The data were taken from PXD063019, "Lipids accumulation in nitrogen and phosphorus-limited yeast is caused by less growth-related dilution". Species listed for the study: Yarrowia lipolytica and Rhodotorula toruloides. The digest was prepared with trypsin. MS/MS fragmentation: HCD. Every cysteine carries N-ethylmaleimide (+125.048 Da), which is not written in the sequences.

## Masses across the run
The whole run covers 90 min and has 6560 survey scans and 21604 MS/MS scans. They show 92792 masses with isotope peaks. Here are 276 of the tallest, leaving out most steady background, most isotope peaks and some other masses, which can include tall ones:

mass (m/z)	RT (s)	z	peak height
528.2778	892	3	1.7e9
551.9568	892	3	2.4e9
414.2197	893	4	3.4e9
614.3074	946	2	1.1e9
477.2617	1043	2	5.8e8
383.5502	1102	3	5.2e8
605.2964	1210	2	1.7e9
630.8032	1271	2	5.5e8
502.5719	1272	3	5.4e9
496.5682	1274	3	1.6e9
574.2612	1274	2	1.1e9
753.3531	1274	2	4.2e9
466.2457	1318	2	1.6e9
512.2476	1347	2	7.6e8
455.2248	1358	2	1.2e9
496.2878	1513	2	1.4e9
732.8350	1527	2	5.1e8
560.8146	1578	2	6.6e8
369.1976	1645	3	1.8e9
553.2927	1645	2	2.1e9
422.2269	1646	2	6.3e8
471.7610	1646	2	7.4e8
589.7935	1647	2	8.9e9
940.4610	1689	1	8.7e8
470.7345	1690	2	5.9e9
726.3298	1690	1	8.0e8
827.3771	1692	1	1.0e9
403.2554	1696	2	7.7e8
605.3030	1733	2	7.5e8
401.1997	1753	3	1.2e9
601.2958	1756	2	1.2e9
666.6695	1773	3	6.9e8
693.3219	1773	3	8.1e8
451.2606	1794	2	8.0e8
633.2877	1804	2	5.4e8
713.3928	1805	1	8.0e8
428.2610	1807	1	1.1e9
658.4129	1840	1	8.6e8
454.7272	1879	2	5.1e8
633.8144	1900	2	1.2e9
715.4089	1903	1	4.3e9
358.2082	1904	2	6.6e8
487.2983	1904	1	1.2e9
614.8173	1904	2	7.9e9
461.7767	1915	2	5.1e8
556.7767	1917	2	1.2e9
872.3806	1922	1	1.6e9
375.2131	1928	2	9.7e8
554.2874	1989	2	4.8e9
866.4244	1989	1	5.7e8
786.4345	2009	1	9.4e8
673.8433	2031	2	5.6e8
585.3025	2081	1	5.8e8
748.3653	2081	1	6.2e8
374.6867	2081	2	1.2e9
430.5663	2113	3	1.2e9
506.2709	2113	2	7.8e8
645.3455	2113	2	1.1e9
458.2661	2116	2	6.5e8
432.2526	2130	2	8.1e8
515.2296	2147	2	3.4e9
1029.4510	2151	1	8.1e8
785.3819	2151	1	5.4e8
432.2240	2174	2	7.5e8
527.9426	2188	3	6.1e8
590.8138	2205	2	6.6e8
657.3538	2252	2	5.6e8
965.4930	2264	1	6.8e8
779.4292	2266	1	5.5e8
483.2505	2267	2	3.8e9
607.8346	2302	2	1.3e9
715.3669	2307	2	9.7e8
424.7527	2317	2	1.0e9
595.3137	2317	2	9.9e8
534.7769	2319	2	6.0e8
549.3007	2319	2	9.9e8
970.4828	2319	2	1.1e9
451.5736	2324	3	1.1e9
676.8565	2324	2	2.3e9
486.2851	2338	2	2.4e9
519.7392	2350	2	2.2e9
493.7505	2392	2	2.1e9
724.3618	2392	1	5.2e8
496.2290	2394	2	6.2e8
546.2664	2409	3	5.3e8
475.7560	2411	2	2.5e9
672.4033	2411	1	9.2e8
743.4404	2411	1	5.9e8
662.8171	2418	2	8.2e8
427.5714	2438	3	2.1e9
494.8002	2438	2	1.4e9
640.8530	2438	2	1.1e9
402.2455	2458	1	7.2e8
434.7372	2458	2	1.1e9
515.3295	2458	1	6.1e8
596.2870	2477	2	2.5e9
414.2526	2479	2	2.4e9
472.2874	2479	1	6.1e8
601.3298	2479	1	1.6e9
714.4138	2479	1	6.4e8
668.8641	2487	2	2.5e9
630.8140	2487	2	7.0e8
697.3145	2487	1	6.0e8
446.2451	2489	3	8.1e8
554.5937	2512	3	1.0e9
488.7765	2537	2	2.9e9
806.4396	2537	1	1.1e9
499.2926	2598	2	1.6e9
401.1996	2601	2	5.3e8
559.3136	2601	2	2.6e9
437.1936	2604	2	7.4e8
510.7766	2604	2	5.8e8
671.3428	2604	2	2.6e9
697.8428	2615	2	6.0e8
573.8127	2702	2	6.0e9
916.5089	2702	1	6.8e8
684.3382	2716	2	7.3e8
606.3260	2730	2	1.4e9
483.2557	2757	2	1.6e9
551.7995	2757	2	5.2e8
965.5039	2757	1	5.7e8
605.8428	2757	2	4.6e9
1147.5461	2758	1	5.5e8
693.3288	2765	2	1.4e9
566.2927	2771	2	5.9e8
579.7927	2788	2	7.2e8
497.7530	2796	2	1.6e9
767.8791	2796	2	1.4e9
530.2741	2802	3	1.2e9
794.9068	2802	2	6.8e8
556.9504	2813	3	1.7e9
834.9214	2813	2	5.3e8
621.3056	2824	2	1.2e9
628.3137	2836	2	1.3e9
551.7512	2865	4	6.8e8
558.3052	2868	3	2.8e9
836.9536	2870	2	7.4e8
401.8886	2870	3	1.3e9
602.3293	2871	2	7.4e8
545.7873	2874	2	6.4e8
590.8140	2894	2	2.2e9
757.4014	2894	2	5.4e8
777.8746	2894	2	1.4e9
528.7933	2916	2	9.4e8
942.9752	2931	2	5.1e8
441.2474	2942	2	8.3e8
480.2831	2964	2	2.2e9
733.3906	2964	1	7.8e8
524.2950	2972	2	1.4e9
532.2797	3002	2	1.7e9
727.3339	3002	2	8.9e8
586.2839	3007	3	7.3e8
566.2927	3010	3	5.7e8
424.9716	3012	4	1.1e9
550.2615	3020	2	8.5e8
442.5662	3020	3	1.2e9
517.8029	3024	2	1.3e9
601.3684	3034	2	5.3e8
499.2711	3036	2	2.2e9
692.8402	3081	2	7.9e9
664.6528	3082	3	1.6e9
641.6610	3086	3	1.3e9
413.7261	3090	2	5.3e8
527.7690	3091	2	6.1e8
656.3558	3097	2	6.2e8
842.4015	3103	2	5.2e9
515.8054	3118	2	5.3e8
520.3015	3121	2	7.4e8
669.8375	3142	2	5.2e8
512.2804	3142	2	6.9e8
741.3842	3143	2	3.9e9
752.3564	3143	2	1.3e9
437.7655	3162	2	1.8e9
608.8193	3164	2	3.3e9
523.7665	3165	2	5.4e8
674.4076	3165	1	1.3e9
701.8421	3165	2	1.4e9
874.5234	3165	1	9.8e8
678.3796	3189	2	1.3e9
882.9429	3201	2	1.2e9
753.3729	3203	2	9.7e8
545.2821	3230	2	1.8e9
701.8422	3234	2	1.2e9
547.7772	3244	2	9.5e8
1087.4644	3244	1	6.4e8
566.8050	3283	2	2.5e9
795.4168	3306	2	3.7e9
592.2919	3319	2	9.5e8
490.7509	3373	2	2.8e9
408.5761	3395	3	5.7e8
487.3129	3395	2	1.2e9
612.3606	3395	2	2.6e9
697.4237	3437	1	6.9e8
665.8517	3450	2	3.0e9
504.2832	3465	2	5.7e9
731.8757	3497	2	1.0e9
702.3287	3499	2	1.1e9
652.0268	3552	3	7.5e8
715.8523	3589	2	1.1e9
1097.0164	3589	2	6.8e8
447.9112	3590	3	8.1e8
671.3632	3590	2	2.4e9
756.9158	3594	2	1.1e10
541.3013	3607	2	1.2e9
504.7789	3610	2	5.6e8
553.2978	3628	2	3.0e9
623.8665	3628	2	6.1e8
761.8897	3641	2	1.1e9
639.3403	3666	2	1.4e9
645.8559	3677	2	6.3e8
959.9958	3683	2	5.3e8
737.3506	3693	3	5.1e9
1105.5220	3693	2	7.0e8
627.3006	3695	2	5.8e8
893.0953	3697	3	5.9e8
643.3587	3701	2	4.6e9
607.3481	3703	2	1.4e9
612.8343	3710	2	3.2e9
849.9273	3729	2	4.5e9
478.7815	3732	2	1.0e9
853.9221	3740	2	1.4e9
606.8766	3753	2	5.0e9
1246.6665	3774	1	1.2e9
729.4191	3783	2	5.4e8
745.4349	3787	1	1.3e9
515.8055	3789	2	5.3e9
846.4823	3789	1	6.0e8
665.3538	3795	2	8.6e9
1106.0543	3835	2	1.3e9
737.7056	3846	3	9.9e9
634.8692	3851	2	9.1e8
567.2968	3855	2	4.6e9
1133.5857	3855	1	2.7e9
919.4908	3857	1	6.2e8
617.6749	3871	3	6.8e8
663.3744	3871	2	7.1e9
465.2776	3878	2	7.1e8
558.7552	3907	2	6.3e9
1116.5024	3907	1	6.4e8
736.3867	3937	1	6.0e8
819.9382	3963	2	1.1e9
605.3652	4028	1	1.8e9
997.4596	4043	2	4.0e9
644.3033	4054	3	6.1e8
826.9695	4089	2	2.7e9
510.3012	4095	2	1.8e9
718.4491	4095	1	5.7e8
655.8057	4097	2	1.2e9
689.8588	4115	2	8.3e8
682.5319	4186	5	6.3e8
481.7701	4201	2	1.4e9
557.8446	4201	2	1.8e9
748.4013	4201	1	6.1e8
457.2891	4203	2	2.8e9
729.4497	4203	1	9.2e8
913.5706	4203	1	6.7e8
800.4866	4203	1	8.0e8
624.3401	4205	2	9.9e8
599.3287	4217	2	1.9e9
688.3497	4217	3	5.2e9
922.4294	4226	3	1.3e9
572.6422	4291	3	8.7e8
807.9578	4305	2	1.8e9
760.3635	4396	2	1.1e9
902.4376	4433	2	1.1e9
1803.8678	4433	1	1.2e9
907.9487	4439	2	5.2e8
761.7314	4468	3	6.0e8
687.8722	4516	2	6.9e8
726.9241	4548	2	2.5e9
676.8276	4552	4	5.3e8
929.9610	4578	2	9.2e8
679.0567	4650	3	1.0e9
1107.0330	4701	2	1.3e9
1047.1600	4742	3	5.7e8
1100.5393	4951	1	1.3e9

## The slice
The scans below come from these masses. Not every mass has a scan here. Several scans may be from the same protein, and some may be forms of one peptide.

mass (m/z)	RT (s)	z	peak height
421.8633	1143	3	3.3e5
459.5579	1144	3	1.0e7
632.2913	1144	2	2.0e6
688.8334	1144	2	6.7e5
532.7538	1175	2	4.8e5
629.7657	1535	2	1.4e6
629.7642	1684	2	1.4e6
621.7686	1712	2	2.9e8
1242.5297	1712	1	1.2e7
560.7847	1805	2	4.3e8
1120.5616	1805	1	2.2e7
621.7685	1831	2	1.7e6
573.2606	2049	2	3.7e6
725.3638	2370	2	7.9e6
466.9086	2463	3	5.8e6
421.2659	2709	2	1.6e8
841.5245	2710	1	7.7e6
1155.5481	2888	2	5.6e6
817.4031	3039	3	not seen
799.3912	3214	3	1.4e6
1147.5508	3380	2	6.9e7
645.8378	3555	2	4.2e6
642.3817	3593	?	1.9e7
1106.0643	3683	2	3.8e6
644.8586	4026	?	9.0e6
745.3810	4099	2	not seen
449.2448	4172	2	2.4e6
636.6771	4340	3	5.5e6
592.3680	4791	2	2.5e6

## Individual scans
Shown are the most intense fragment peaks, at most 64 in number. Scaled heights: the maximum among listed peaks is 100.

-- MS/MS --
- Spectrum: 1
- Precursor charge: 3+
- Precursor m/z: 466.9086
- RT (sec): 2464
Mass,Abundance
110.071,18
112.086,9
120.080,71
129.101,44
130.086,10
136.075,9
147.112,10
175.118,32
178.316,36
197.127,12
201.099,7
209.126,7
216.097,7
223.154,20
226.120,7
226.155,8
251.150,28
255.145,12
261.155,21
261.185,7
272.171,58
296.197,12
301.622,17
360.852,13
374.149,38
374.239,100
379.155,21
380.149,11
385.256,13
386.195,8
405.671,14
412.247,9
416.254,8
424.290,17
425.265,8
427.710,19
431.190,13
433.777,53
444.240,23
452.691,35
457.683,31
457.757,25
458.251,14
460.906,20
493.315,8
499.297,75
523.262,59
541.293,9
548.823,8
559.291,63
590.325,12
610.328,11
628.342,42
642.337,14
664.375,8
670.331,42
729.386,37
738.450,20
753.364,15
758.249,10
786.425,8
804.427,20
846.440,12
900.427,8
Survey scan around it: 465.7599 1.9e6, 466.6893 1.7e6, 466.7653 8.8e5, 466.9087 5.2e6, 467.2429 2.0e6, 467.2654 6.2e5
Interpreted peaks:
m/z 110.07: immonium H
m/z 112.09: immonium R-NH3
m/z 120.08: immonium F
m/z 175.12: y1
m/z 216.10: internal TGG
m/z 223.15: a2
m/z 251.15: b2
m/z 255.15: y2-NH3
m/z 272.17: y2
m/z 385.26: y3
m/z 386.20: b8^2+
m/z 460.91: precursor-H2O^3+
m/z 499.30: y4
m/z 523.26: b6
m/z 610.33: y5-H2O
m/z 628.34: y5
m/z 642.34: a7
m/z 670.33: b7
m/z 729.39: y6
m/z 753.36: b8-H2O
m/z 900.43: b9
Interpretation: HITGGGFTENIPR (prob. 99%)

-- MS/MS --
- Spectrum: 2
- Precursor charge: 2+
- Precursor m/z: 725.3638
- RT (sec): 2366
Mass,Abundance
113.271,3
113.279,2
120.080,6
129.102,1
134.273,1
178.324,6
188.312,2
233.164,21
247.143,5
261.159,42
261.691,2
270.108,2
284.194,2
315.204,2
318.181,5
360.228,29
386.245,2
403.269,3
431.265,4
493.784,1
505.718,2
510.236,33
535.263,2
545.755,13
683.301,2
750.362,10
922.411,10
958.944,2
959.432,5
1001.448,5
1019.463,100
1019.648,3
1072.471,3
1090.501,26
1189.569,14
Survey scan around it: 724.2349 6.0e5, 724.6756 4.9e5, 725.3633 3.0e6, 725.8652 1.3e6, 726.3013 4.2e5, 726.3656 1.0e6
Interpreted peaks:
m/z 120.08: immonium F
m/z 129.10: y1-H2O
m/z 233.16: a2
m/z 247.14: internal FV
m/z 261.16: b2
m/z 270.11: internal PGN(deam)
m/z 318.18: internal FVA
m/z 360.23: b3
m/z 403.27: a4
m/z 431.27: b4
m/z 510.24: y11^2+
m/z 545.76: y12^2+
m/z 750.36: y8
m/z 922.41: y10
m/z 1001.45: y11-H2O
m/z 1019.46: y11
m/z 1090.50: y12
m/z 1189.57: y13
Interpretation: IFVAPGN(deam)GGTTTGEK (prob. 85%)

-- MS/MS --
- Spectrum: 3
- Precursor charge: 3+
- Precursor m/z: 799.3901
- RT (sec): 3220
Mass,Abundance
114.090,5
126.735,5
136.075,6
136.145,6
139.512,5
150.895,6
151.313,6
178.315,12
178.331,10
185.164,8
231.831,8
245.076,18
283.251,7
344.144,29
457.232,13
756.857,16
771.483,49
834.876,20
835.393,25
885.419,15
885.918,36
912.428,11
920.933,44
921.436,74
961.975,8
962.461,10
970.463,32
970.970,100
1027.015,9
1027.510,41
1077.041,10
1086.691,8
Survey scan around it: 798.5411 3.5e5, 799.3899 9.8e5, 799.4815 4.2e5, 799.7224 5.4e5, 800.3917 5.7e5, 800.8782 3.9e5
Interpreted peaks:
m/z 136.08: immonium Y
m/z 245.08: b2
m/z 344.14: b3
m/z 457.23: b4
m/z 756.86: y12^2+
m/z 885.42: y15^2+
m/z 912.43: y16-NH3^2+
m/z 920.93: y16^2+
m/z 921.44: y16^2+ isotope
m/z 961.98: y17-NH3^2+
m/z 970.46: y17^2+
m/z 1027.02: y18^2+
Interpretation: EDVIVATGVGQHQMWAAQHYR (prob. 90%)

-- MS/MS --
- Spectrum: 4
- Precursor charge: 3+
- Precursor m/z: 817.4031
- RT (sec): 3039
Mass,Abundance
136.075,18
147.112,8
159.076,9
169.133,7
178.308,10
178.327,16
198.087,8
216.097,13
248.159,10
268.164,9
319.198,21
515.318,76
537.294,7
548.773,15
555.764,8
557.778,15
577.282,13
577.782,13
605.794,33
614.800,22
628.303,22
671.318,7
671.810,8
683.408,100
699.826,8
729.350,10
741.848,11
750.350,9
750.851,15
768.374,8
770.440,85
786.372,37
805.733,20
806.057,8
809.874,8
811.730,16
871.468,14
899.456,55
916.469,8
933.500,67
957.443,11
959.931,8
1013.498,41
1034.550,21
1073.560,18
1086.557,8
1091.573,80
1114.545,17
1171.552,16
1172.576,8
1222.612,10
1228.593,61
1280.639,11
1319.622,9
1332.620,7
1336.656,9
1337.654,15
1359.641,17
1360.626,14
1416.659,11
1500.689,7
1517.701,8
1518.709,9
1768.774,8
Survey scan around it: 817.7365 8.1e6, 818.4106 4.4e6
Interpreted peaks:
m/z 136.08: immonium Y
m/z 147.11: y1
m/z 159.08: internal TG
m/z 198.09: internal NT-H2O
m/z 216.10: internal NT
m/z 248.16: y2
m/z 268.16: internal APV
m/z 319.20: y3
m/z 515.32: y5
m/z 548.77: b11-H2O^2+
m/z 557.78: b11^2+
m/z 577.28: b12-H2O^2+
m/z 577.78: b12-H2O^2+ isotope
m/z 605.79: b13-H2O^2+
m/z 614.80: b13^2+
m/z 628.30: b6
m/z 671.32: b14-H2O^2+
m/z 671.81: b14-NH3^2+
m/z 683.41: y7
m/z 699.83: b15-H2O^2+
m/z 729.35: b7
m/z 750.35: b16-H2O^2+
m/z 750.85: b16-H2O^2+ isotope
m/z 770.44: y8
m/z 786.37: b8
m/z 811.73: precursor-NH3^3+
m/z 899.46: b9
m/z 916.47: y9-NH3
m/z 933.50: y9
m/z 959.93: b20-NH3^2+
m/z 1013.50: b10
m/z 1034.55: y10
m/z 1073.56: y11-H2O
m/z 1086.56: a11
m/z 1091.57: y11
m/z 1114.55: b11
m/z 1222.61: y12
m/z 1228.59: b13
m/z 1319.62: y14-NH3
m/z 1336.66: y14
m/z 1337.65: y14 isotope
m/z 1359.64: b14
m/z 1416.66: b15
m/z 1517.70: b16
m/z 1518.71: b16 isotope
Interpretation: RIGEGDTGLNTGGMGTYSPAPVATK (prob. 99%)

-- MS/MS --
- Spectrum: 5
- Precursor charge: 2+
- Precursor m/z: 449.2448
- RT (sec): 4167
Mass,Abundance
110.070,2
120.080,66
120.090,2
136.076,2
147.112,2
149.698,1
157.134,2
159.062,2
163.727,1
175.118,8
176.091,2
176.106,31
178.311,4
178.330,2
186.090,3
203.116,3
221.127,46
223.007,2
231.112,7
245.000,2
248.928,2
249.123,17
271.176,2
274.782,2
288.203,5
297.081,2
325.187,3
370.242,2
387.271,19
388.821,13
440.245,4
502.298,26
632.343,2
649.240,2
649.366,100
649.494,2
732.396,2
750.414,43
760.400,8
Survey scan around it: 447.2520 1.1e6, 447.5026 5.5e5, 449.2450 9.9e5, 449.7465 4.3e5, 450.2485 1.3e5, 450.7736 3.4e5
Interpreted peaks:
m/z 120.08: immonium F
m/z 175.12: y1
m/z 221.13: a2
m/z 231.11: b2-H2O
m/z 249.12: b2
m/z 271.18: y2-NH3
m/z 288.20: y2
m/z 325.19: y5^2+
m/z 370.24: y3-NH3
m/z 387.27: y3
m/z 502.30: y4
m/z 632.34: y5-NH3
m/z 649.37: y5
m/z 732.40: y6-H2O
m/z 750.41: y6
Interpretation: FTFDVLR (prob. 99%)

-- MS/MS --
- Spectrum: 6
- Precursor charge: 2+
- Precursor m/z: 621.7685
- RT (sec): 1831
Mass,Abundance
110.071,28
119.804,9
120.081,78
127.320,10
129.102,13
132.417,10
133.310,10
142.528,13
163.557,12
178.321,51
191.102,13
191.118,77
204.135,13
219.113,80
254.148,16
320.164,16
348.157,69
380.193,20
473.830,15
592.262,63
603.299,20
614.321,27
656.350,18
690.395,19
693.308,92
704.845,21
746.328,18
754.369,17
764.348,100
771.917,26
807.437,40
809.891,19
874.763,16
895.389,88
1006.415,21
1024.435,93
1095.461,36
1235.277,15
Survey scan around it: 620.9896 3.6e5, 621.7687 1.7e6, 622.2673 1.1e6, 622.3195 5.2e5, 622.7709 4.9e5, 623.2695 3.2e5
Interpreted peaks:
m/z 120.08: immonium F
m/z 129.10: y1-H2O
m/z 191.12: a2
m/z 204.14: y2
m/z 219.11: b2
m/z 320.16: a3
m/z 348.16: b3
m/z 592.26: y6
m/z 693.31: y7
m/z 746.33: y8-H2O
m/z 764.35: y8
m/z 895.39: y9
m/z 1006.42: y10-H2O
m/z 1024.44: y10
m/z 1095.46: y11
Interpretation: FAEMATGSDEGK (prob. 99%)

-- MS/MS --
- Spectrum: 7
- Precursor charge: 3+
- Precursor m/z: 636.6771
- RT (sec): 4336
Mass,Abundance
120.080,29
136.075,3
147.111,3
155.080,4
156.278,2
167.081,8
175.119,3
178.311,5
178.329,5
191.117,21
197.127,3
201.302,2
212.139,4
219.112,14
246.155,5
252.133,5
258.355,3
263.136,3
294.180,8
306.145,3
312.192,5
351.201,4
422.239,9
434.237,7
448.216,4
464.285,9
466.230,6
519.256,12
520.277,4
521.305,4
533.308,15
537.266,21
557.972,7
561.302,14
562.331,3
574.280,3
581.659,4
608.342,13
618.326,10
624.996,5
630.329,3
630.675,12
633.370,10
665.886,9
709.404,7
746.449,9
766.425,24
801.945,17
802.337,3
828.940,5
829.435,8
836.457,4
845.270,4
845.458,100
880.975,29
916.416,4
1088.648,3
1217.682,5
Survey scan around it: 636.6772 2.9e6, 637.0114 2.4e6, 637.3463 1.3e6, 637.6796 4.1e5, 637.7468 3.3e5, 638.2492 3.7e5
Interpreted peaks:
m/z 120.08: immonium F
m/z 147.11: y1
m/z 191.12: a2
m/z 219.11: b2
m/z 306.15: b3
m/z 562.33: y5
m/z 630.68: precursor-H2O^3+
m/z 633.37: y6
m/z 665.89: y12^2+
m/z 709.40: y13^2+
m/z 746.45: y7
m/z 766.43: y14^2+
m/z 801.95: y15^2+
m/z 836.46: y16-H2O^2+
m/z 845.46: y16^2+
m/z 880.98: y17^2+
m/z 1088.65: y10
m/z 1217.68: y11
Interpretation: FASANSIEQTLLASATRK (prob. 99%)

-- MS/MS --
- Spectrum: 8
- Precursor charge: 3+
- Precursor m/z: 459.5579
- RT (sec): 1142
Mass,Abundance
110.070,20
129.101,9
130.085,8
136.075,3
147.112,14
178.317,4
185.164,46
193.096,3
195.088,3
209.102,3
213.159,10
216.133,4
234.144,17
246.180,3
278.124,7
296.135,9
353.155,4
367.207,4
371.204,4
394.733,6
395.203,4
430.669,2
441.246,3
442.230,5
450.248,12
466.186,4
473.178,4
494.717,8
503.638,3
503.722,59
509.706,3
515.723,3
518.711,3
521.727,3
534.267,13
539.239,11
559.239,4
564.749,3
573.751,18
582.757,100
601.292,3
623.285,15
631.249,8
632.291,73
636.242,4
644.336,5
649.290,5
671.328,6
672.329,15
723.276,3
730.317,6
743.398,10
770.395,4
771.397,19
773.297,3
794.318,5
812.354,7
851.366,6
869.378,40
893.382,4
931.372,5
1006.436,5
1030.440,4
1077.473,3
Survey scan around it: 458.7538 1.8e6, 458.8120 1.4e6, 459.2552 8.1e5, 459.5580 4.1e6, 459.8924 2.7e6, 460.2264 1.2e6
Interpreted peaks:
m/z 110.07: immonium H
m/z 129.10: y1-H2O
m/z 130.09: y1-NH3
m/z 136.08: immonium Y
m/z 147.11: y1
m/z 185.16: a2
m/z 195.09: internal HG
m/z 209.10: internal AH
m/z 213.16: b2
m/z 216.13: y2-H2O
m/z 234.14: y2
m/z 278.12: internal SAH-H2O
m/z 296.14: internal SAH
m/z 353.16: internal SAHG
m/z 371.20: y3
m/z 395.20: internal VSAH
m/z 473.18: internal HGYD
m/z 494.72: y8-H2O^2+
m/z 503.72: y8^2+
m/z 534.27: y4
m/z 539.24: y9^2+
m/z 573.75: y10-H2O^2+
m/z 582.76: y10^2+
m/z 623.29: y11-H2O^2+
m/z 632.29: y11^2+
m/z 649.29: y5
m/z 812.35: y6
m/z 851.37: y7-H2O
m/z 869.38: y7
m/z 1006.44: y8
m/z 1077.47: y9
Interpretation: IVSAHGYDYHSK (prob. 99%)

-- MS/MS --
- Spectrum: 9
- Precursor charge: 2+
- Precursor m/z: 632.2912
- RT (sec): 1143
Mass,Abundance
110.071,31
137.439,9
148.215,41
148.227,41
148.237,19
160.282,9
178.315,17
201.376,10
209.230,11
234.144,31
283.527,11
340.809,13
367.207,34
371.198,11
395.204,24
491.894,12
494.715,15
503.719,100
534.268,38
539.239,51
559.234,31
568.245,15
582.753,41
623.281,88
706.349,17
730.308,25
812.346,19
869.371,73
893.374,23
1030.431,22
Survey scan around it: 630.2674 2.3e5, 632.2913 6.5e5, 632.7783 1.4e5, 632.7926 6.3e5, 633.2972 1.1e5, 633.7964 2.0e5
Relative to scan 8, this peptide measures about 113.08 Da lighter. The two peak together, so the shorter may have broken off the longer in the ion source. The peaks in common include scan 8's y2, y3, y4, y6, y7, y8^2+, y9^2+ and y10^2+.
Interpreted peaks:
m/z 110.07: immonium H
m/z 234.14: y2
m/z 367.21: a4
m/z 371.20: y3
m/z 395.20: b4
m/z 494.72: y8-H2O^2+
m/z 503.72: y8^2+
m/z 534.27: y4
m/z 539.24: y9^2+
m/z 559.23: b10^2+
m/z 582.75: y10^2+
m/z 623.28: precursor-H2O^2+
m/z 730.31: b7
m/z 812.35: y6
m/z 869.37: y7
m/z 893.37: b8
m/z 1030.43: b9
Interpretation: VSAHGYDYHSK (prob. 99%)

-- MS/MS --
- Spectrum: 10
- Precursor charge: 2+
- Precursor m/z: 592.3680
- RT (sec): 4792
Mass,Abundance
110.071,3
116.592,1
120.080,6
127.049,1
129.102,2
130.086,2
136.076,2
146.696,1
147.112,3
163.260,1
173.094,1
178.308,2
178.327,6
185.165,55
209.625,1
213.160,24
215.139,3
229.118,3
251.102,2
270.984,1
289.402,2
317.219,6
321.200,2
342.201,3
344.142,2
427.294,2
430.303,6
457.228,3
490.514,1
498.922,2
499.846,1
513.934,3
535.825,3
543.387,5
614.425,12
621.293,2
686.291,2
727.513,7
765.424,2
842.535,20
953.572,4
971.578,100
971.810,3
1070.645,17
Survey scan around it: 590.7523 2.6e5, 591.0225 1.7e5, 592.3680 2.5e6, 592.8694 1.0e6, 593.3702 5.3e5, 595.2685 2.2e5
Interpreted peaks:
m/z 129.10: y1-H2O
m/z 130.09: y1-NH3
m/z 147.11: y1
m/z 185.17: a2
m/z 213.16: b2
m/z 229.12: internal VE
m/z 317.22: y3
m/z 342.20: b3
m/z 430.30: y4
m/z 457.23: b4
m/z 535.83: y10^2+
m/z 543.39: y5
m/z 614.43: y6
m/z 727.51: y7
m/z 842.54: y8
m/z 953.57: y9-H2O
m/z 971.58: y9
m/z 1070.65: y10
Interpretation: IVEDLALLGIK (prob. 99%)

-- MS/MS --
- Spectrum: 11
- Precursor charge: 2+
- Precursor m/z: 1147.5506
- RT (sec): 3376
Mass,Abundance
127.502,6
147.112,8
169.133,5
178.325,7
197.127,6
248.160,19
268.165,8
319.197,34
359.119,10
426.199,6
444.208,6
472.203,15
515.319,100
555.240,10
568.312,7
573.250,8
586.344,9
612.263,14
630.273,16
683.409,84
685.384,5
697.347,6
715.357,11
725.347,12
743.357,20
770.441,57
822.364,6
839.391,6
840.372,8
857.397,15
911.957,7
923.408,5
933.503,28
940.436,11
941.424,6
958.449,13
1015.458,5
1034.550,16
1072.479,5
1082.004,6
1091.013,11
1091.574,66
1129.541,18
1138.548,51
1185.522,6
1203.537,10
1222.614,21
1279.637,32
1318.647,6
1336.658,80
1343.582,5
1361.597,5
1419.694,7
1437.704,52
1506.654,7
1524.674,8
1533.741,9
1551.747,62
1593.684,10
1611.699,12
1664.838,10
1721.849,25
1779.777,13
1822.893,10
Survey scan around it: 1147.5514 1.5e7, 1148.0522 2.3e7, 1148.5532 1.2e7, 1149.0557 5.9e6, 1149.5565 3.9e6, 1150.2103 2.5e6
Relative to scan 4, the neutral mass is about 156.10 Da lighter. Recurring here: scan 4's y5, y7, y8, y9, y10, y11, y12 and y14. Shifted by that mass: scan 4's b6 to 472.20 (b5 here), b7 to 573.25 (b6 here), b8 to 630.27 (b7 here), b9 to 743.36 (b8 here), b10 to 857.40 (b9 here).
Interpreted peaks:
m/z 147.11: y1
m/z 169.13: internal PV-CO
m/z 197.13: internal PV
m/z 248.16: y2
m/z 268.17: internal APV
m/z 319.20: y3
m/z 359.12: internal GEGD
m/z 444.21: a5
m/z 472.20: b5
m/z 515.32: y5
m/z 555.24: b6-H2O
m/z 573.25: b6
m/z 612.26: b7-H2O
m/z 630.27: b7
m/z 683.41: y7
m/z 715.36: a8
m/z 725.35: b8-H2O
m/z 743.36: b8
m/z 770.44: y8
m/z 839.39: b9-H2O
m/z 840.37: b9-NH3
m/z 857.40: b9
m/z 911.96: y19^2+
m/z 933.50: y9
m/z 940.44: b10-H2O
m/z 941.42: b10-NH3
m/z 958.45: b10
m/z 1015.46: b11
m/z 1034.55: y10
m/z 1072.48: b12
m/z 1082.00: y23-H2O^2+
m/z 1091.01: y23^2+
m/z 1091.57: y11
m/z 1138.55: precursor-H2O^2+
m/z 1185.52: b13-H2O
m/z 1203.54: b13
m/z 1222.61: y12
m/z 1279.64: y13
m/z 1318.65: y14-H2O
m/z 1336.66: y14
m/z 1343.58: b15-H2O
m/z 1361.60: b15
m/z 1419.69: y15-H2O
m/z 1437.70: y15
m/z 1506.65: b16-H2O
m/z 1524.67: b16
m/z 1533.74: y16-H2O
m/z 1551.75: y16
m/z 1593.68: b17-H2O
m/z 1611.70: b17
m/z 1664.84: y17
m/z 1721.85: y18
m/z 1779.78: b19
m/z 1822.89: y19
Interpretation: IGEGDTGLNTGGMGTYSPAPVATK (prob. 99%)

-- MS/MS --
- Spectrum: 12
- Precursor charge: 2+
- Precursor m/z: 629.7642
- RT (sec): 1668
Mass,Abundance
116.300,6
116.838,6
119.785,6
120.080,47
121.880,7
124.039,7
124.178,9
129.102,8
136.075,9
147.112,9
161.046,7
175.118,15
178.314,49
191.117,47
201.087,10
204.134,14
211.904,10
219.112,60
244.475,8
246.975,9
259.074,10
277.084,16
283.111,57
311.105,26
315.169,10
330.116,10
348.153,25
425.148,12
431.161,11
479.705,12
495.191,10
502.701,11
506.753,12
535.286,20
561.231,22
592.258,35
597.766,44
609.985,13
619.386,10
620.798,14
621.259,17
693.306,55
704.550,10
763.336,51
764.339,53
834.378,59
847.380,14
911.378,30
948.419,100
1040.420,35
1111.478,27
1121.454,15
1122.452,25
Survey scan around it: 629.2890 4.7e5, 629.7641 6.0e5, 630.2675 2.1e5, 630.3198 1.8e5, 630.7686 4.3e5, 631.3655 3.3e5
Against scan 6, the neutral mass is about 15.99 Da heavier. Shared peaks include that scan's b2, b3, y2, y6, y7 and y8. Moved by the same mass: that scan's y9 to 911.38, y10 to 1040.42.
Interpreted peaks:
m/z 120.08: immonium F
m/z 129.10: y1-H2O
m/z 147.11: y1
m/z 191.12: a2
m/z 204.13: y2
m/z 219.11: b2
m/z 315.17: y3-H2O
m/z 348.15: b3
m/z 495.19: b4
m/z 592.26: y6
m/z 597.77: precursor-CH4SO^2+
m/z 621.26: precursor-NH3^2+
m/z 693.31: y7
m/z 764.34: y8
m/z 847.38: y9-CH4SO
m/z 911.38: y9
m/z 1040.42: y10
m/z 1111.48: y11
Interpretation: FAEM(ox)ATGSDEGK (prob. 99%)

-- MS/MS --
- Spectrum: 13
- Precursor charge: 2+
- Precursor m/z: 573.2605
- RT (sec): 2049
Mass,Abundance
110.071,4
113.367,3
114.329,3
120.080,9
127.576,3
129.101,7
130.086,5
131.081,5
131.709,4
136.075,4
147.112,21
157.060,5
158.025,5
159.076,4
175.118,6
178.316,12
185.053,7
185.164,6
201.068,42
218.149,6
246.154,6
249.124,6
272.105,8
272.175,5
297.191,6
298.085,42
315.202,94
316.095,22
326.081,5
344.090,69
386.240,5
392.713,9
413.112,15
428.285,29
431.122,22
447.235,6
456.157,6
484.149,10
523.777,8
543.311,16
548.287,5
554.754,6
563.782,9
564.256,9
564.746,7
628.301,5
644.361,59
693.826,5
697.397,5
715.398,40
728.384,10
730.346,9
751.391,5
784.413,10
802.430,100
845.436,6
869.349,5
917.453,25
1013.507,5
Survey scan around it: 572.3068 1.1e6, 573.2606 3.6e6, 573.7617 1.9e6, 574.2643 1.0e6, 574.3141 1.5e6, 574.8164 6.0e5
Interpreted peaks:
m/z 129.10: y1-H2O
m/z 130.09: y1-NH3
m/z 131.08: internal SA-CO
m/z 147.11: y1
m/z 159.08: internal SA
m/z 201.07: a1
m/z 218.15: y2
m/z 297.19: y3-H2O
m/z 315.20: y3
m/z 316.10: a2
m/z 326.08: b2-H2O
m/z 344.09: b2
m/z 392.71: y8-H2O^2+
m/z 413.11: b3-H2O
m/z 428.29: y4
m/z 431.12: b3
m/z 484.15: b4-H2O
m/z 543.31: y5
m/z 564.26: precursor-H2O^2+
m/z 564.75: precursor-NH3^2+
m/z 644.36: y6
m/z 715.40: y7
m/z 784.41: y8-H2O
m/z 802.43: y8
m/z 917.45: y9
Interpretation: CDSATDLPAK (prob. 99%)

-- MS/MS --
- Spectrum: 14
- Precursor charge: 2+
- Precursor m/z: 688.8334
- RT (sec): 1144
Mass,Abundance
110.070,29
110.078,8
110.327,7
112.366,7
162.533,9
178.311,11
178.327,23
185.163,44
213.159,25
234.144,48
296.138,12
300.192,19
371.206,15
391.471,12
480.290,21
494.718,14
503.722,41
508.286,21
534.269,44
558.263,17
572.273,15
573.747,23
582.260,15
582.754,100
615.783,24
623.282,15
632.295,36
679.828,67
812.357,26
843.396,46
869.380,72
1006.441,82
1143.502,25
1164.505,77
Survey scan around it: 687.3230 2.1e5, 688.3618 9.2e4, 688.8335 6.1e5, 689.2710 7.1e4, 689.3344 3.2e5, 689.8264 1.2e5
The same neutral mass as scan 8, in a different charge state and at about the same time. Shared peaks include that scan's y3, y4, y6, y7, y8, y8^2+, y10^2+ and y11^2+.
Interpreted peaks:
m/z 110.07: immonium H
m/z 185.16: a2
m/z 213.16: b2
m/z 234.14: y2
m/z 296.14: internal SAH
m/z 300.19: b3
m/z 371.21: y3
m/z 480.29: a5
m/z 494.72: y8-H2O^2+
m/z 503.72: y8^2+
m/z 508.29: b5
m/z 534.27: y4
m/z 572.27: b10^2+
m/z 573.75: y10-H2O^2+
m/z 582.75: y10^2+
m/z 615.78: b11^2+
m/z 623.28: y11-H2O^2+
m/z 632.30: y11^2+
m/z 679.83: precursor-H2O^2+
m/z 812.36: y6
m/z 843.40: b8
m/z 869.38: y7
m/z 1006.44: y8
m/z 1143.50: b10
m/z 1164.51: y10
Interpretation: IVSAHGYDYHSK (prob. 99%)

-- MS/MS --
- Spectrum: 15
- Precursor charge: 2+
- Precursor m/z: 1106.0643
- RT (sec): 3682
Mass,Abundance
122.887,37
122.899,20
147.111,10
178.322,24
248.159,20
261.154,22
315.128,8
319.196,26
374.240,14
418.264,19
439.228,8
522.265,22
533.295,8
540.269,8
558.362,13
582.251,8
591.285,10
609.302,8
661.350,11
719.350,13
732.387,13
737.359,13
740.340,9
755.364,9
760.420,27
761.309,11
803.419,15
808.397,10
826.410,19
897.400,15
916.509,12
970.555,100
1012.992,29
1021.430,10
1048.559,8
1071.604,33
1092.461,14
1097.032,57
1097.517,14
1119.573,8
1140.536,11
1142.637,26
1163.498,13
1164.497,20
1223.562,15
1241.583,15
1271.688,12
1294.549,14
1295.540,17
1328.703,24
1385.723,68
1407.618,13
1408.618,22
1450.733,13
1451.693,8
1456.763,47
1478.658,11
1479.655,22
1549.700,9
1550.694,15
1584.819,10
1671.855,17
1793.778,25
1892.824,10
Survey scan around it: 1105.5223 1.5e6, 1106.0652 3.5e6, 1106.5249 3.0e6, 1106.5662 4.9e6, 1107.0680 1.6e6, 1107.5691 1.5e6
Interpreted peaks:
m/z 147.11: y1
m/z 261.15: y2
m/z 315.13: internal AGGE
m/z 374.24: y3
m/z 439.23: b4
m/z 522.27: b5-H2O
m/z 540.27: b5
m/z 558.36: y5
m/z 609.30: b6-H2O
m/z 737.36: b7-H2O
m/z 755.36: b7
m/z 760.42: y7
m/z 808.40: b8-H2O
m/z 826.41: b8
m/z 970.56: y9
m/z 1071.60: y10
m/z 1140.54: b12
m/z 1142.64: y11
m/z 1223.56: b13-H2O
m/z 1241.58: b13
m/z 1271.69: y12
m/z 1328.70: y13
m/z 1385.72: y14
m/z 1451.69: b15
m/z 1456.76: y15
m/z 1584.82: y16
m/z 1671.86: y17
Interpretation: IH(ox)TATSQAGGEATPISDALLNK (prob. 70%)

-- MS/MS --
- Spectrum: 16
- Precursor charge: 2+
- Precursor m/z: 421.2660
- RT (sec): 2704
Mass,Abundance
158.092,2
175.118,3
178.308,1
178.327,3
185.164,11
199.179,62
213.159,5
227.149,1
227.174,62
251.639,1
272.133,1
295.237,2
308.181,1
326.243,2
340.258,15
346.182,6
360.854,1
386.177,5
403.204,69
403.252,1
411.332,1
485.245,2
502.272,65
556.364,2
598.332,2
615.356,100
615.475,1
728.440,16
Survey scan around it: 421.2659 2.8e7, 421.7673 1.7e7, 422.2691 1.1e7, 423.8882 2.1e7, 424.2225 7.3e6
Interpreted peaks:
m/z 158.09: y1-NH3
m/z 175.12: y1
m/z 185.16: internal LV-CO
m/z 199.18: a2
m/z 213.16: internal LV
m/z 227.17: b2
m/z 251.64: y6^2+
m/z 272.13: y3-NH3
m/z 308.18: y7^2+
m/z 326.24: internal LLV
m/z 340.26: b3
m/z 346.18: y4
m/z 386.18: y5-NH3
m/z 403.20: y5
m/z 485.25: y6-NH3
m/z 502.27: y6
m/z 598.33: y7-NH3
m/z 615.36: y7
m/z 728.44: y8
Interpretation: ILLVGGGGR (prob. 99%)

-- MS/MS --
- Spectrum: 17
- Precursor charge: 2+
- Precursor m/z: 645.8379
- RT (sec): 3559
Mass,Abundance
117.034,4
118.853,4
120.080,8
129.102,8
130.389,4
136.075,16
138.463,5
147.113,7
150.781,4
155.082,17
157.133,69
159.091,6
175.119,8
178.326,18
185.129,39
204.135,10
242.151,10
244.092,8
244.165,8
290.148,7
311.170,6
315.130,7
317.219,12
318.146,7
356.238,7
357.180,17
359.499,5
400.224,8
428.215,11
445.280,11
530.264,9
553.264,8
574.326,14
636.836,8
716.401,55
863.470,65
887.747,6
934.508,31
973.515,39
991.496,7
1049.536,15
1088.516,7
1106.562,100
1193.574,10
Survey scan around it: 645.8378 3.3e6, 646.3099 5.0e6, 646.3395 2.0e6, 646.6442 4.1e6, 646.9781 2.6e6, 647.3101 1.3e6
Interpreted peaks:
m/z 120.08: immonium F
m/z 129.10: y1-H2O
m/z 147.11: y1
m/z 157.13: a2
m/z 185.13: b2
m/z 204.14: y2
m/z 242.15: b3
m/z 317.22: y3
m/z 357.18: b4
m/z 400.22: a5
m/z 428.22: b5
m/z 445.28: y5
m/z 574.33: y6
m/z 636.84: precursor-H2O^2+
m/z 716.40: y8
m/z 863.47: y9
m/z 934.51: y10
m/z 1049.54: y11
m/z 1106.56: y12
Interpretation: ALGDAFAAQ(deam)GALGK (prob. 99%)

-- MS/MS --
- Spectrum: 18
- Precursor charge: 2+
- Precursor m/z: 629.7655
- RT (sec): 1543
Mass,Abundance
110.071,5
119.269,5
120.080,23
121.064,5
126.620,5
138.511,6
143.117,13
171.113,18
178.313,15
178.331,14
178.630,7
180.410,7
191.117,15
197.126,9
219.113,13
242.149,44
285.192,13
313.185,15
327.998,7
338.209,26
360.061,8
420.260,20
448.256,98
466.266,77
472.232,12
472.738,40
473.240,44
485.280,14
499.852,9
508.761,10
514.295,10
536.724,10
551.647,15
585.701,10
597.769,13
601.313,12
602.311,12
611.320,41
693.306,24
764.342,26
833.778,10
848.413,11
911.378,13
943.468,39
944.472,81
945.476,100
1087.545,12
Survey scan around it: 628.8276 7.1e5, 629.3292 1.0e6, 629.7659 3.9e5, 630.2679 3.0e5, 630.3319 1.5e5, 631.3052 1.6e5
The same precursor as scan 12, but 2 min earlier. Recurring here: scan 12's b2, y7, y8 and y9.
Interpreted peaks:
m/z 120.08: immonium F
m/z 191.12: a2
m/z 219.11: b2
m/z 597.77: precursor-CH4SO^2+
m/z 693.31: y7
m/z 764.34: y8
m/z 911.38: y9
Interpretation: FAEM(ox)ATGSDEGK (prob. 90%)

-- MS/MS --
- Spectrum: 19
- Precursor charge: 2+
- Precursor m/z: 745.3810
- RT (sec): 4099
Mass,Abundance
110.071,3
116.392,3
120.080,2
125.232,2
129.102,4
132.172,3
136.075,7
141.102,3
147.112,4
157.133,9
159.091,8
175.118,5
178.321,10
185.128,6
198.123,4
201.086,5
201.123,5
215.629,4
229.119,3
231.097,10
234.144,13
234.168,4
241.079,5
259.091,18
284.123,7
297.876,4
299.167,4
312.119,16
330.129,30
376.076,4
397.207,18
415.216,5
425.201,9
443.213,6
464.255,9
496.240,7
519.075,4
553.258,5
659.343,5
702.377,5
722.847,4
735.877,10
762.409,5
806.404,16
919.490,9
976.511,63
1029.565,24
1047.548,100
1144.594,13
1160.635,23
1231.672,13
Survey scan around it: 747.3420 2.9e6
Interpreted peaks:
m/z 129.10: y1-H2O
m/z 147.11: y1
m/z 157.13: internal AI-CO
m/z 185.13: internal AI
m/z 201.09: internal EA
m/z 201.12: internal DI-CO
m/z 229.12: internal DI
m/z 231.10: a2
m/z 234.14: y2
m/z 241.08: b2-H2O
m/z 259.09: b2
m/z 312.12: b3-H2O
m/z 330.13: b3
m/z 415.22: a4
m/z 425.20: b4-H2O
m/z 443.21: b4
m/z 464.26: y4
m/z 496.24: b5-H2O
m/z 553.26: b6-H2O
m/z 806.40: y7
m/z 919.49: y8
m/z 976.51: y9
m/z 1047.55: y10
m/z 1160.64: y11
m/z 1231.67: y12
Interpretation: EEAIAGLNDIMVSK (prob. 99%)

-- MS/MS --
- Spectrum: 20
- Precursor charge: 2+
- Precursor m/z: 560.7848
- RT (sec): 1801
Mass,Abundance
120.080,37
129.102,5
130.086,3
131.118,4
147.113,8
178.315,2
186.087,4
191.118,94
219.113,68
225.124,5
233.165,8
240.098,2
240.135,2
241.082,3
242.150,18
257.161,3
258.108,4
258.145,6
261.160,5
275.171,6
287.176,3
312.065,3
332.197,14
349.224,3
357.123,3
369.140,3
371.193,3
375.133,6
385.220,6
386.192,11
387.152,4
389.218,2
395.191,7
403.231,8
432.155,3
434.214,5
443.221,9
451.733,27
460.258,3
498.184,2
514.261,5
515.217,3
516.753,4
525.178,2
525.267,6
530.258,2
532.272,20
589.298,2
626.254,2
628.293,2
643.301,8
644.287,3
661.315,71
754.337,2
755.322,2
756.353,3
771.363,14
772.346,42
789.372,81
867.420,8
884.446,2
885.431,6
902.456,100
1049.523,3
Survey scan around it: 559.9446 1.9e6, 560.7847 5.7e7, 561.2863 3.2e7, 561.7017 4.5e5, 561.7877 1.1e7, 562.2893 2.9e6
Interpreted peaks:
m/z 120.08: immonium F
m/z 129.10: y1-H2O
m/z 130.09: y1-NH3
m/z 147.11: y1
m/z 191.12: a2
m/z 219.11: b2
m/z 233.17: internal FL-CO
m/z 240.10: internal QE-H2O
m/z 242.15: internal LQ
m/z 257.16: y2-H2O
m/z 258.11: internal QE
m/z 258.15: y2-NH3
m/z 261.16: internal FL
m/z 275.17: y2
m/z 332.20: b3
m/z 369.14: internal QEE-H2O
m/z 371.19: internal LQE
m/z 385.22: y3-H2O
m/z 387.15: internal QEE
m/z 389.22: internal FLQ
m/z 395.19: y6^2+
m/z 403.23: y3
m/z 451.73: y7^2+
m/z 460.26: b4
m/z 514.26: y4-H2O
m/z 516.75: y8-NH3^2+
m/z 525.27: y8^2+
m/z 532.27: y4
m/z 589.30: b5
m/z 643.30: y5-H2O
m/z 644.29: y5-NH3
m/z 661.32: y5
m/z 771.36: y6-H2O
m/z 772.35: y6-NH3
m/z 789.37: y6
m/z 884.45: y7-H2O
m/z 885.43: y7-NH3
m/z 902.46: y7
m/z 1049.52: y8
Interpretation: AFLQEEQQK (prob. 99%)

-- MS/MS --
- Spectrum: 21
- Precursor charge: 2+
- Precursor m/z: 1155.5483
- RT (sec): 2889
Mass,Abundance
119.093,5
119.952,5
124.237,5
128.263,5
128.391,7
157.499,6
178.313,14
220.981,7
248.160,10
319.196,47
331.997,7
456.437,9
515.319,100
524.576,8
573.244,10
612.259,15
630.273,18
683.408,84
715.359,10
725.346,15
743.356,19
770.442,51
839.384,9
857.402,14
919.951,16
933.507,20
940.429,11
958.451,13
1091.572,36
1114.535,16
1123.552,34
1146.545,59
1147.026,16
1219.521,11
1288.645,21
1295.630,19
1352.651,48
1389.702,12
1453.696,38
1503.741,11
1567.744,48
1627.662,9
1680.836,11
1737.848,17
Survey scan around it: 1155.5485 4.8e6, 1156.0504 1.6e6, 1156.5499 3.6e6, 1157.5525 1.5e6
Against scan 11, this peptide measures about 16.00 Da heavier. The peaks in common include scan 11's b10, y2, y3, y5, y7, y8, y9 and y11. Moved by the same mass: that scan's b13 to 1219.52, y13 to 1295.63, y14 to 1352.65, y15 to 1453.70, y16 to 1567.74.
Interpreted peaks:
m/z 248.16: y2
m/z 319.20: y3
m/z 515.32: y5
m/z 612.26: b7-H2O
m/z 630.27: b7
m/z 683.41: y7
m/z 715.36: a8
m/z 725.35: b8-H2O
m/z 743.36: b8
m/z 770.44: y8
m/z 839.38: b9-H2O
m/z 857.40: b9
m/z 919.95: y19^2+
m/z 933.51: y9
m/z 940.43: b10-H2O
m/z 958.45: b10
m/z 1091.57: y11
m/z 1123.55: precursor-CH4SO^2+
m/z 1146.55: precursor-H2O^2+
m/z 1147.03: precursor-NH3^2+
m/z 1219.52: b13
m/z 1288.65: y14-CH4SO
m/z 1295.63: y13
m/z 1352.65: y14
m/z 1389.70: y15-CH4SO
m/z 1453.70: y15
m/z 1503.74: y16-CH4SO
m/z 1567.74: y16
m/z 1680.84: y17
m/z 1737.85: y18
Interpretation: IGEGDTGLNTGGM(ox)GTYSPAPVATK (prob. 99%)

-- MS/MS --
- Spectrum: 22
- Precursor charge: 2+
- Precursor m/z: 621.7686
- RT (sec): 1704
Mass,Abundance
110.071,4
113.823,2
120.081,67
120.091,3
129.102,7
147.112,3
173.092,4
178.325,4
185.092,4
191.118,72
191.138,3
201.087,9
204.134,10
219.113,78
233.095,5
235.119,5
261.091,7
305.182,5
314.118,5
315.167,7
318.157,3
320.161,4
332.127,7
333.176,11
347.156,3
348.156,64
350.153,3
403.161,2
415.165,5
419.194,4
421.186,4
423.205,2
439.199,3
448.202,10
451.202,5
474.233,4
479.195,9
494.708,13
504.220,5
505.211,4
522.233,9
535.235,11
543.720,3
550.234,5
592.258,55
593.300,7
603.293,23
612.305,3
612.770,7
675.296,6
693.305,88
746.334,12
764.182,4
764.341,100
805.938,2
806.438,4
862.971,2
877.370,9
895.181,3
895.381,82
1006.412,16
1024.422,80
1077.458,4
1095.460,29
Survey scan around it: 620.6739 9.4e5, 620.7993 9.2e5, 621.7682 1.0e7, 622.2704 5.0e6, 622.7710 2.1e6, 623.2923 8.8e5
The same precursor as scan 6, but 2 min earlier. The peaks in common include scan 6's b3, y2, y6, y7, y8, y9, y10 and y11.
Interpreted peaks:
m/z 120.08: immonium F
m/z 129.10: y1-H2O
m/z 147.11: y1
m/z 173.09: internal AT
m/z 191.12: a2
m/z 201.09: internal AE
m/z 204.13: y2
m/z 219.11: b2
m/z 233.10: internal EM-CO
m/z 261.09: internal EM
m/z 314.12: internal AEM-H2O
m/z 315.17: y3-H2O
m/z 320.16: a3
m/z 332.13: internal AEM
m/z 333.18: y3
m/z 347.16: y7^2+
m/z 348.16: b3
m/z 403.16: internal AEMA
m/z 448.20: y4
m/z 451.20: a4
m/z 479.20: b4
m/z 535.24: y5
m/z 550.23: b5
m/z 592.26: y6
m/z 675.30: y7-H2O
m/z 693.31: y7
m/z 746.33: y8-H2O
m/z 764.34: y8
m/z 877.37: y9-H2O
m/z 895.38: y9
m/z 1006.41: y10-H2O
m/z 1024.42: y10
m/z 1077.46: y11-H2O
m/z 1095.46: y11
Interpretation: FAEMATGSDEGK (prob. 99%)

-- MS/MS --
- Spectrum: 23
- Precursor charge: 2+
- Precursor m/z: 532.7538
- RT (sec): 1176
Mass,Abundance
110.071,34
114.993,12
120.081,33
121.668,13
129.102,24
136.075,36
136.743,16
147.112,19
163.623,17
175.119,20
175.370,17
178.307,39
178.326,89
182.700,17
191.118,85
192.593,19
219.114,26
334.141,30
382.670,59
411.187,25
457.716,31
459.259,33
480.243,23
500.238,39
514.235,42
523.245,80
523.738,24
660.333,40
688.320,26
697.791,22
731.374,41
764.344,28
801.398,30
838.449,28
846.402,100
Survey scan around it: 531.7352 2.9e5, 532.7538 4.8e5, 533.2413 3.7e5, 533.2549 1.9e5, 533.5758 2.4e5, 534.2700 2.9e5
Interpreted peaks:
m/z 120.08: immonium F
m/z 129.10: y1-H2O
m/z 147.11: y1
m/z 191.12: a2
m/z 219.11: b2
m/z 334.14: b3
m/z 459.26: y4
m/z 660.33: y6
m/z 731.37: y7
m/z 846.40: y8
Interpretation: AFDASNPSQK (prob. 99%)

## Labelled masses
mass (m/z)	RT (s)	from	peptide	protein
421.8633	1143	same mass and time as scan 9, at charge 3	VSAHGYDYHSK	Aminoimidazole ribonucleotide synthetase (A0A0K3CDP7)
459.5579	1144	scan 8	IVSAHGYDYHSK	Aminoimidazole ribonucleotide synthetase (A0A0K3CDP7)
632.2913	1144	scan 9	VSAHGYDYHSK	Aminoimidazole ribonucleotide synthetase (A0A0K3CDP7)
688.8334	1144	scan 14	IVSAHGYDYHSK	Aminoimidazole ribonucleotide synthetase (A0A0K3CDP7)
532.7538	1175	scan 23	AFDASNPSQK	glutamate--tRNA ligase (A0A0K3CNL8)
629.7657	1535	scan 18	FAEM(ox)ATGSDEGK	glutamate--tRNA ligase (A0A0K3CNL8)
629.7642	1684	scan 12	FAEM(ox)ATGSDEGK	glutamate--tRNA ligase (A0A0K3CNL8)
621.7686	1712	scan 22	FAEMATGSDEGK	glutamate--tRNA ligase (A0A0K3CNL8)
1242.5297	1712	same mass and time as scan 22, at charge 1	FAEMATGSDEGK	glutamate--tRNA ligase (A0A0K3CNL8)
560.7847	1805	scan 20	AFLQEEQQK	Aminoimidazole ribonucleotide synthetase (A0A0K3CDP7)
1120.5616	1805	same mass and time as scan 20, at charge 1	AFLQEEQQK	Aminoimidazole ribonucleotide synthetase (A0A0K3CDP7)
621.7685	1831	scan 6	FAEMATGSDEGK	glutamate--tRNA ligase (A0A0K3CNL8)
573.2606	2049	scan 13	CDSATDLPAK	Acetolactate synthase (A0A0K3CI38)
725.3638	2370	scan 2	IFVAPGN(deam)GGTTTGEK	Aminoimidazole ribonucleotide synthetase (A0A0K3CDP7)
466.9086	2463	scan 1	HITGGGFTENIPR	Aminoimidazole ribonucleotide synthetase (A0A0K3CDP7)
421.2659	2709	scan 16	ILLVGGGGR	Aminoimidazole ribonucleotide synthetase (A0A0K3CDP7)
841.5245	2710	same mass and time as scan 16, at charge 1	ILLVGGGGR	Aminoimidazole ribonucleotide synthetase (A0A0K3CDP7)
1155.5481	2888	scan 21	IGEGDTGLNTGGM(ox)GTYSPAPVATK	Aminoimidazole ribonucleotide synthetase (A0A0K3CDP7)
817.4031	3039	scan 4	RIGEGDTGLNTGGMGTYSPAPVATK	Aminoimidazole ribonucleotide synthetase (A0A0K3CDP7)
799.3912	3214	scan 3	EDVIVATGVGQHQMWAAQHYR	Acetolactate synthase (A0A0K3CI38)
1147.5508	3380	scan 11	IGEGDTGLNTGGMGTYSPAPVATK	Aminoimidazole ribonucleotide synthetase (A0A0K3CDP7)
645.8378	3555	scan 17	ALGDAFAAQ(deam)GALGK	glutamate--tRNA ligase (A0A0K3CNL8)
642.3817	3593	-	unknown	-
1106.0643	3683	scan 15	IH(ox)TATSQAGGEATPISDALLNK (uncertain)	Acetolactate synthase (A0A0K3CI38), if the peptide is right
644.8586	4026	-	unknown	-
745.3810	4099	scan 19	EEAIAGLNDIMVSK	Aminoimidazole ribonucleotide synthetase (A0A0K3CDP7)
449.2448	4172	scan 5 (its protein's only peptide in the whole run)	FTFDVLR	FGENESH: predicted gene_10.334 protein (A0A0K3CR03) (rests on one peptide)
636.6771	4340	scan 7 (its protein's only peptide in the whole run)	FASANSIEQTLLASATRK	BY PROTMAP: gi|472583352|gb|EMS20995.1| SNF3 family helicase/atpase [Rhodosporidium toruloides NP11] gi|647401772|emb|CDR48127.1| RHTO0S16e01838g1_1 [Rhodosporidium toruloides] (A0A0K3C9L0) (rests on one peptide)
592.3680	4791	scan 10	IVEDLALLGIK	glutamate--tRNA ligase (A0A0K3CNL8)

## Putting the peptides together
- Scans 1, 2, 4, 8, 9, 11, 14, 16, 19, 20 and 21: 9 peptides of Aminoimidazole ribonucleotide synthetase (FGENESH: predicted gene_5.449, A0A0K3CDP7). These scans cover residues 15-23, 40-54, 174-187, 229-253, 434-442, 640-651 and 689-701 of its 796 residues.
- Scans 3 and 13: 2 peptides of Acetolactate synthase (FGENESH: predicted gene_7.528, A0A0K3CI38). These scans cover residues 510-530 and 640-649 of its 702 residues. Scan 15 may belong here too.
- Scans 6, 10, 12, 17, 18, 22 and 23: 4 peptides of glutamate--tRNA ligase (FGENESH: predicted gene_13.274, A0A0K3CNL8). These scans cover residues 69-82, 271-281, 342-353 and 714-723 of its 835 residues.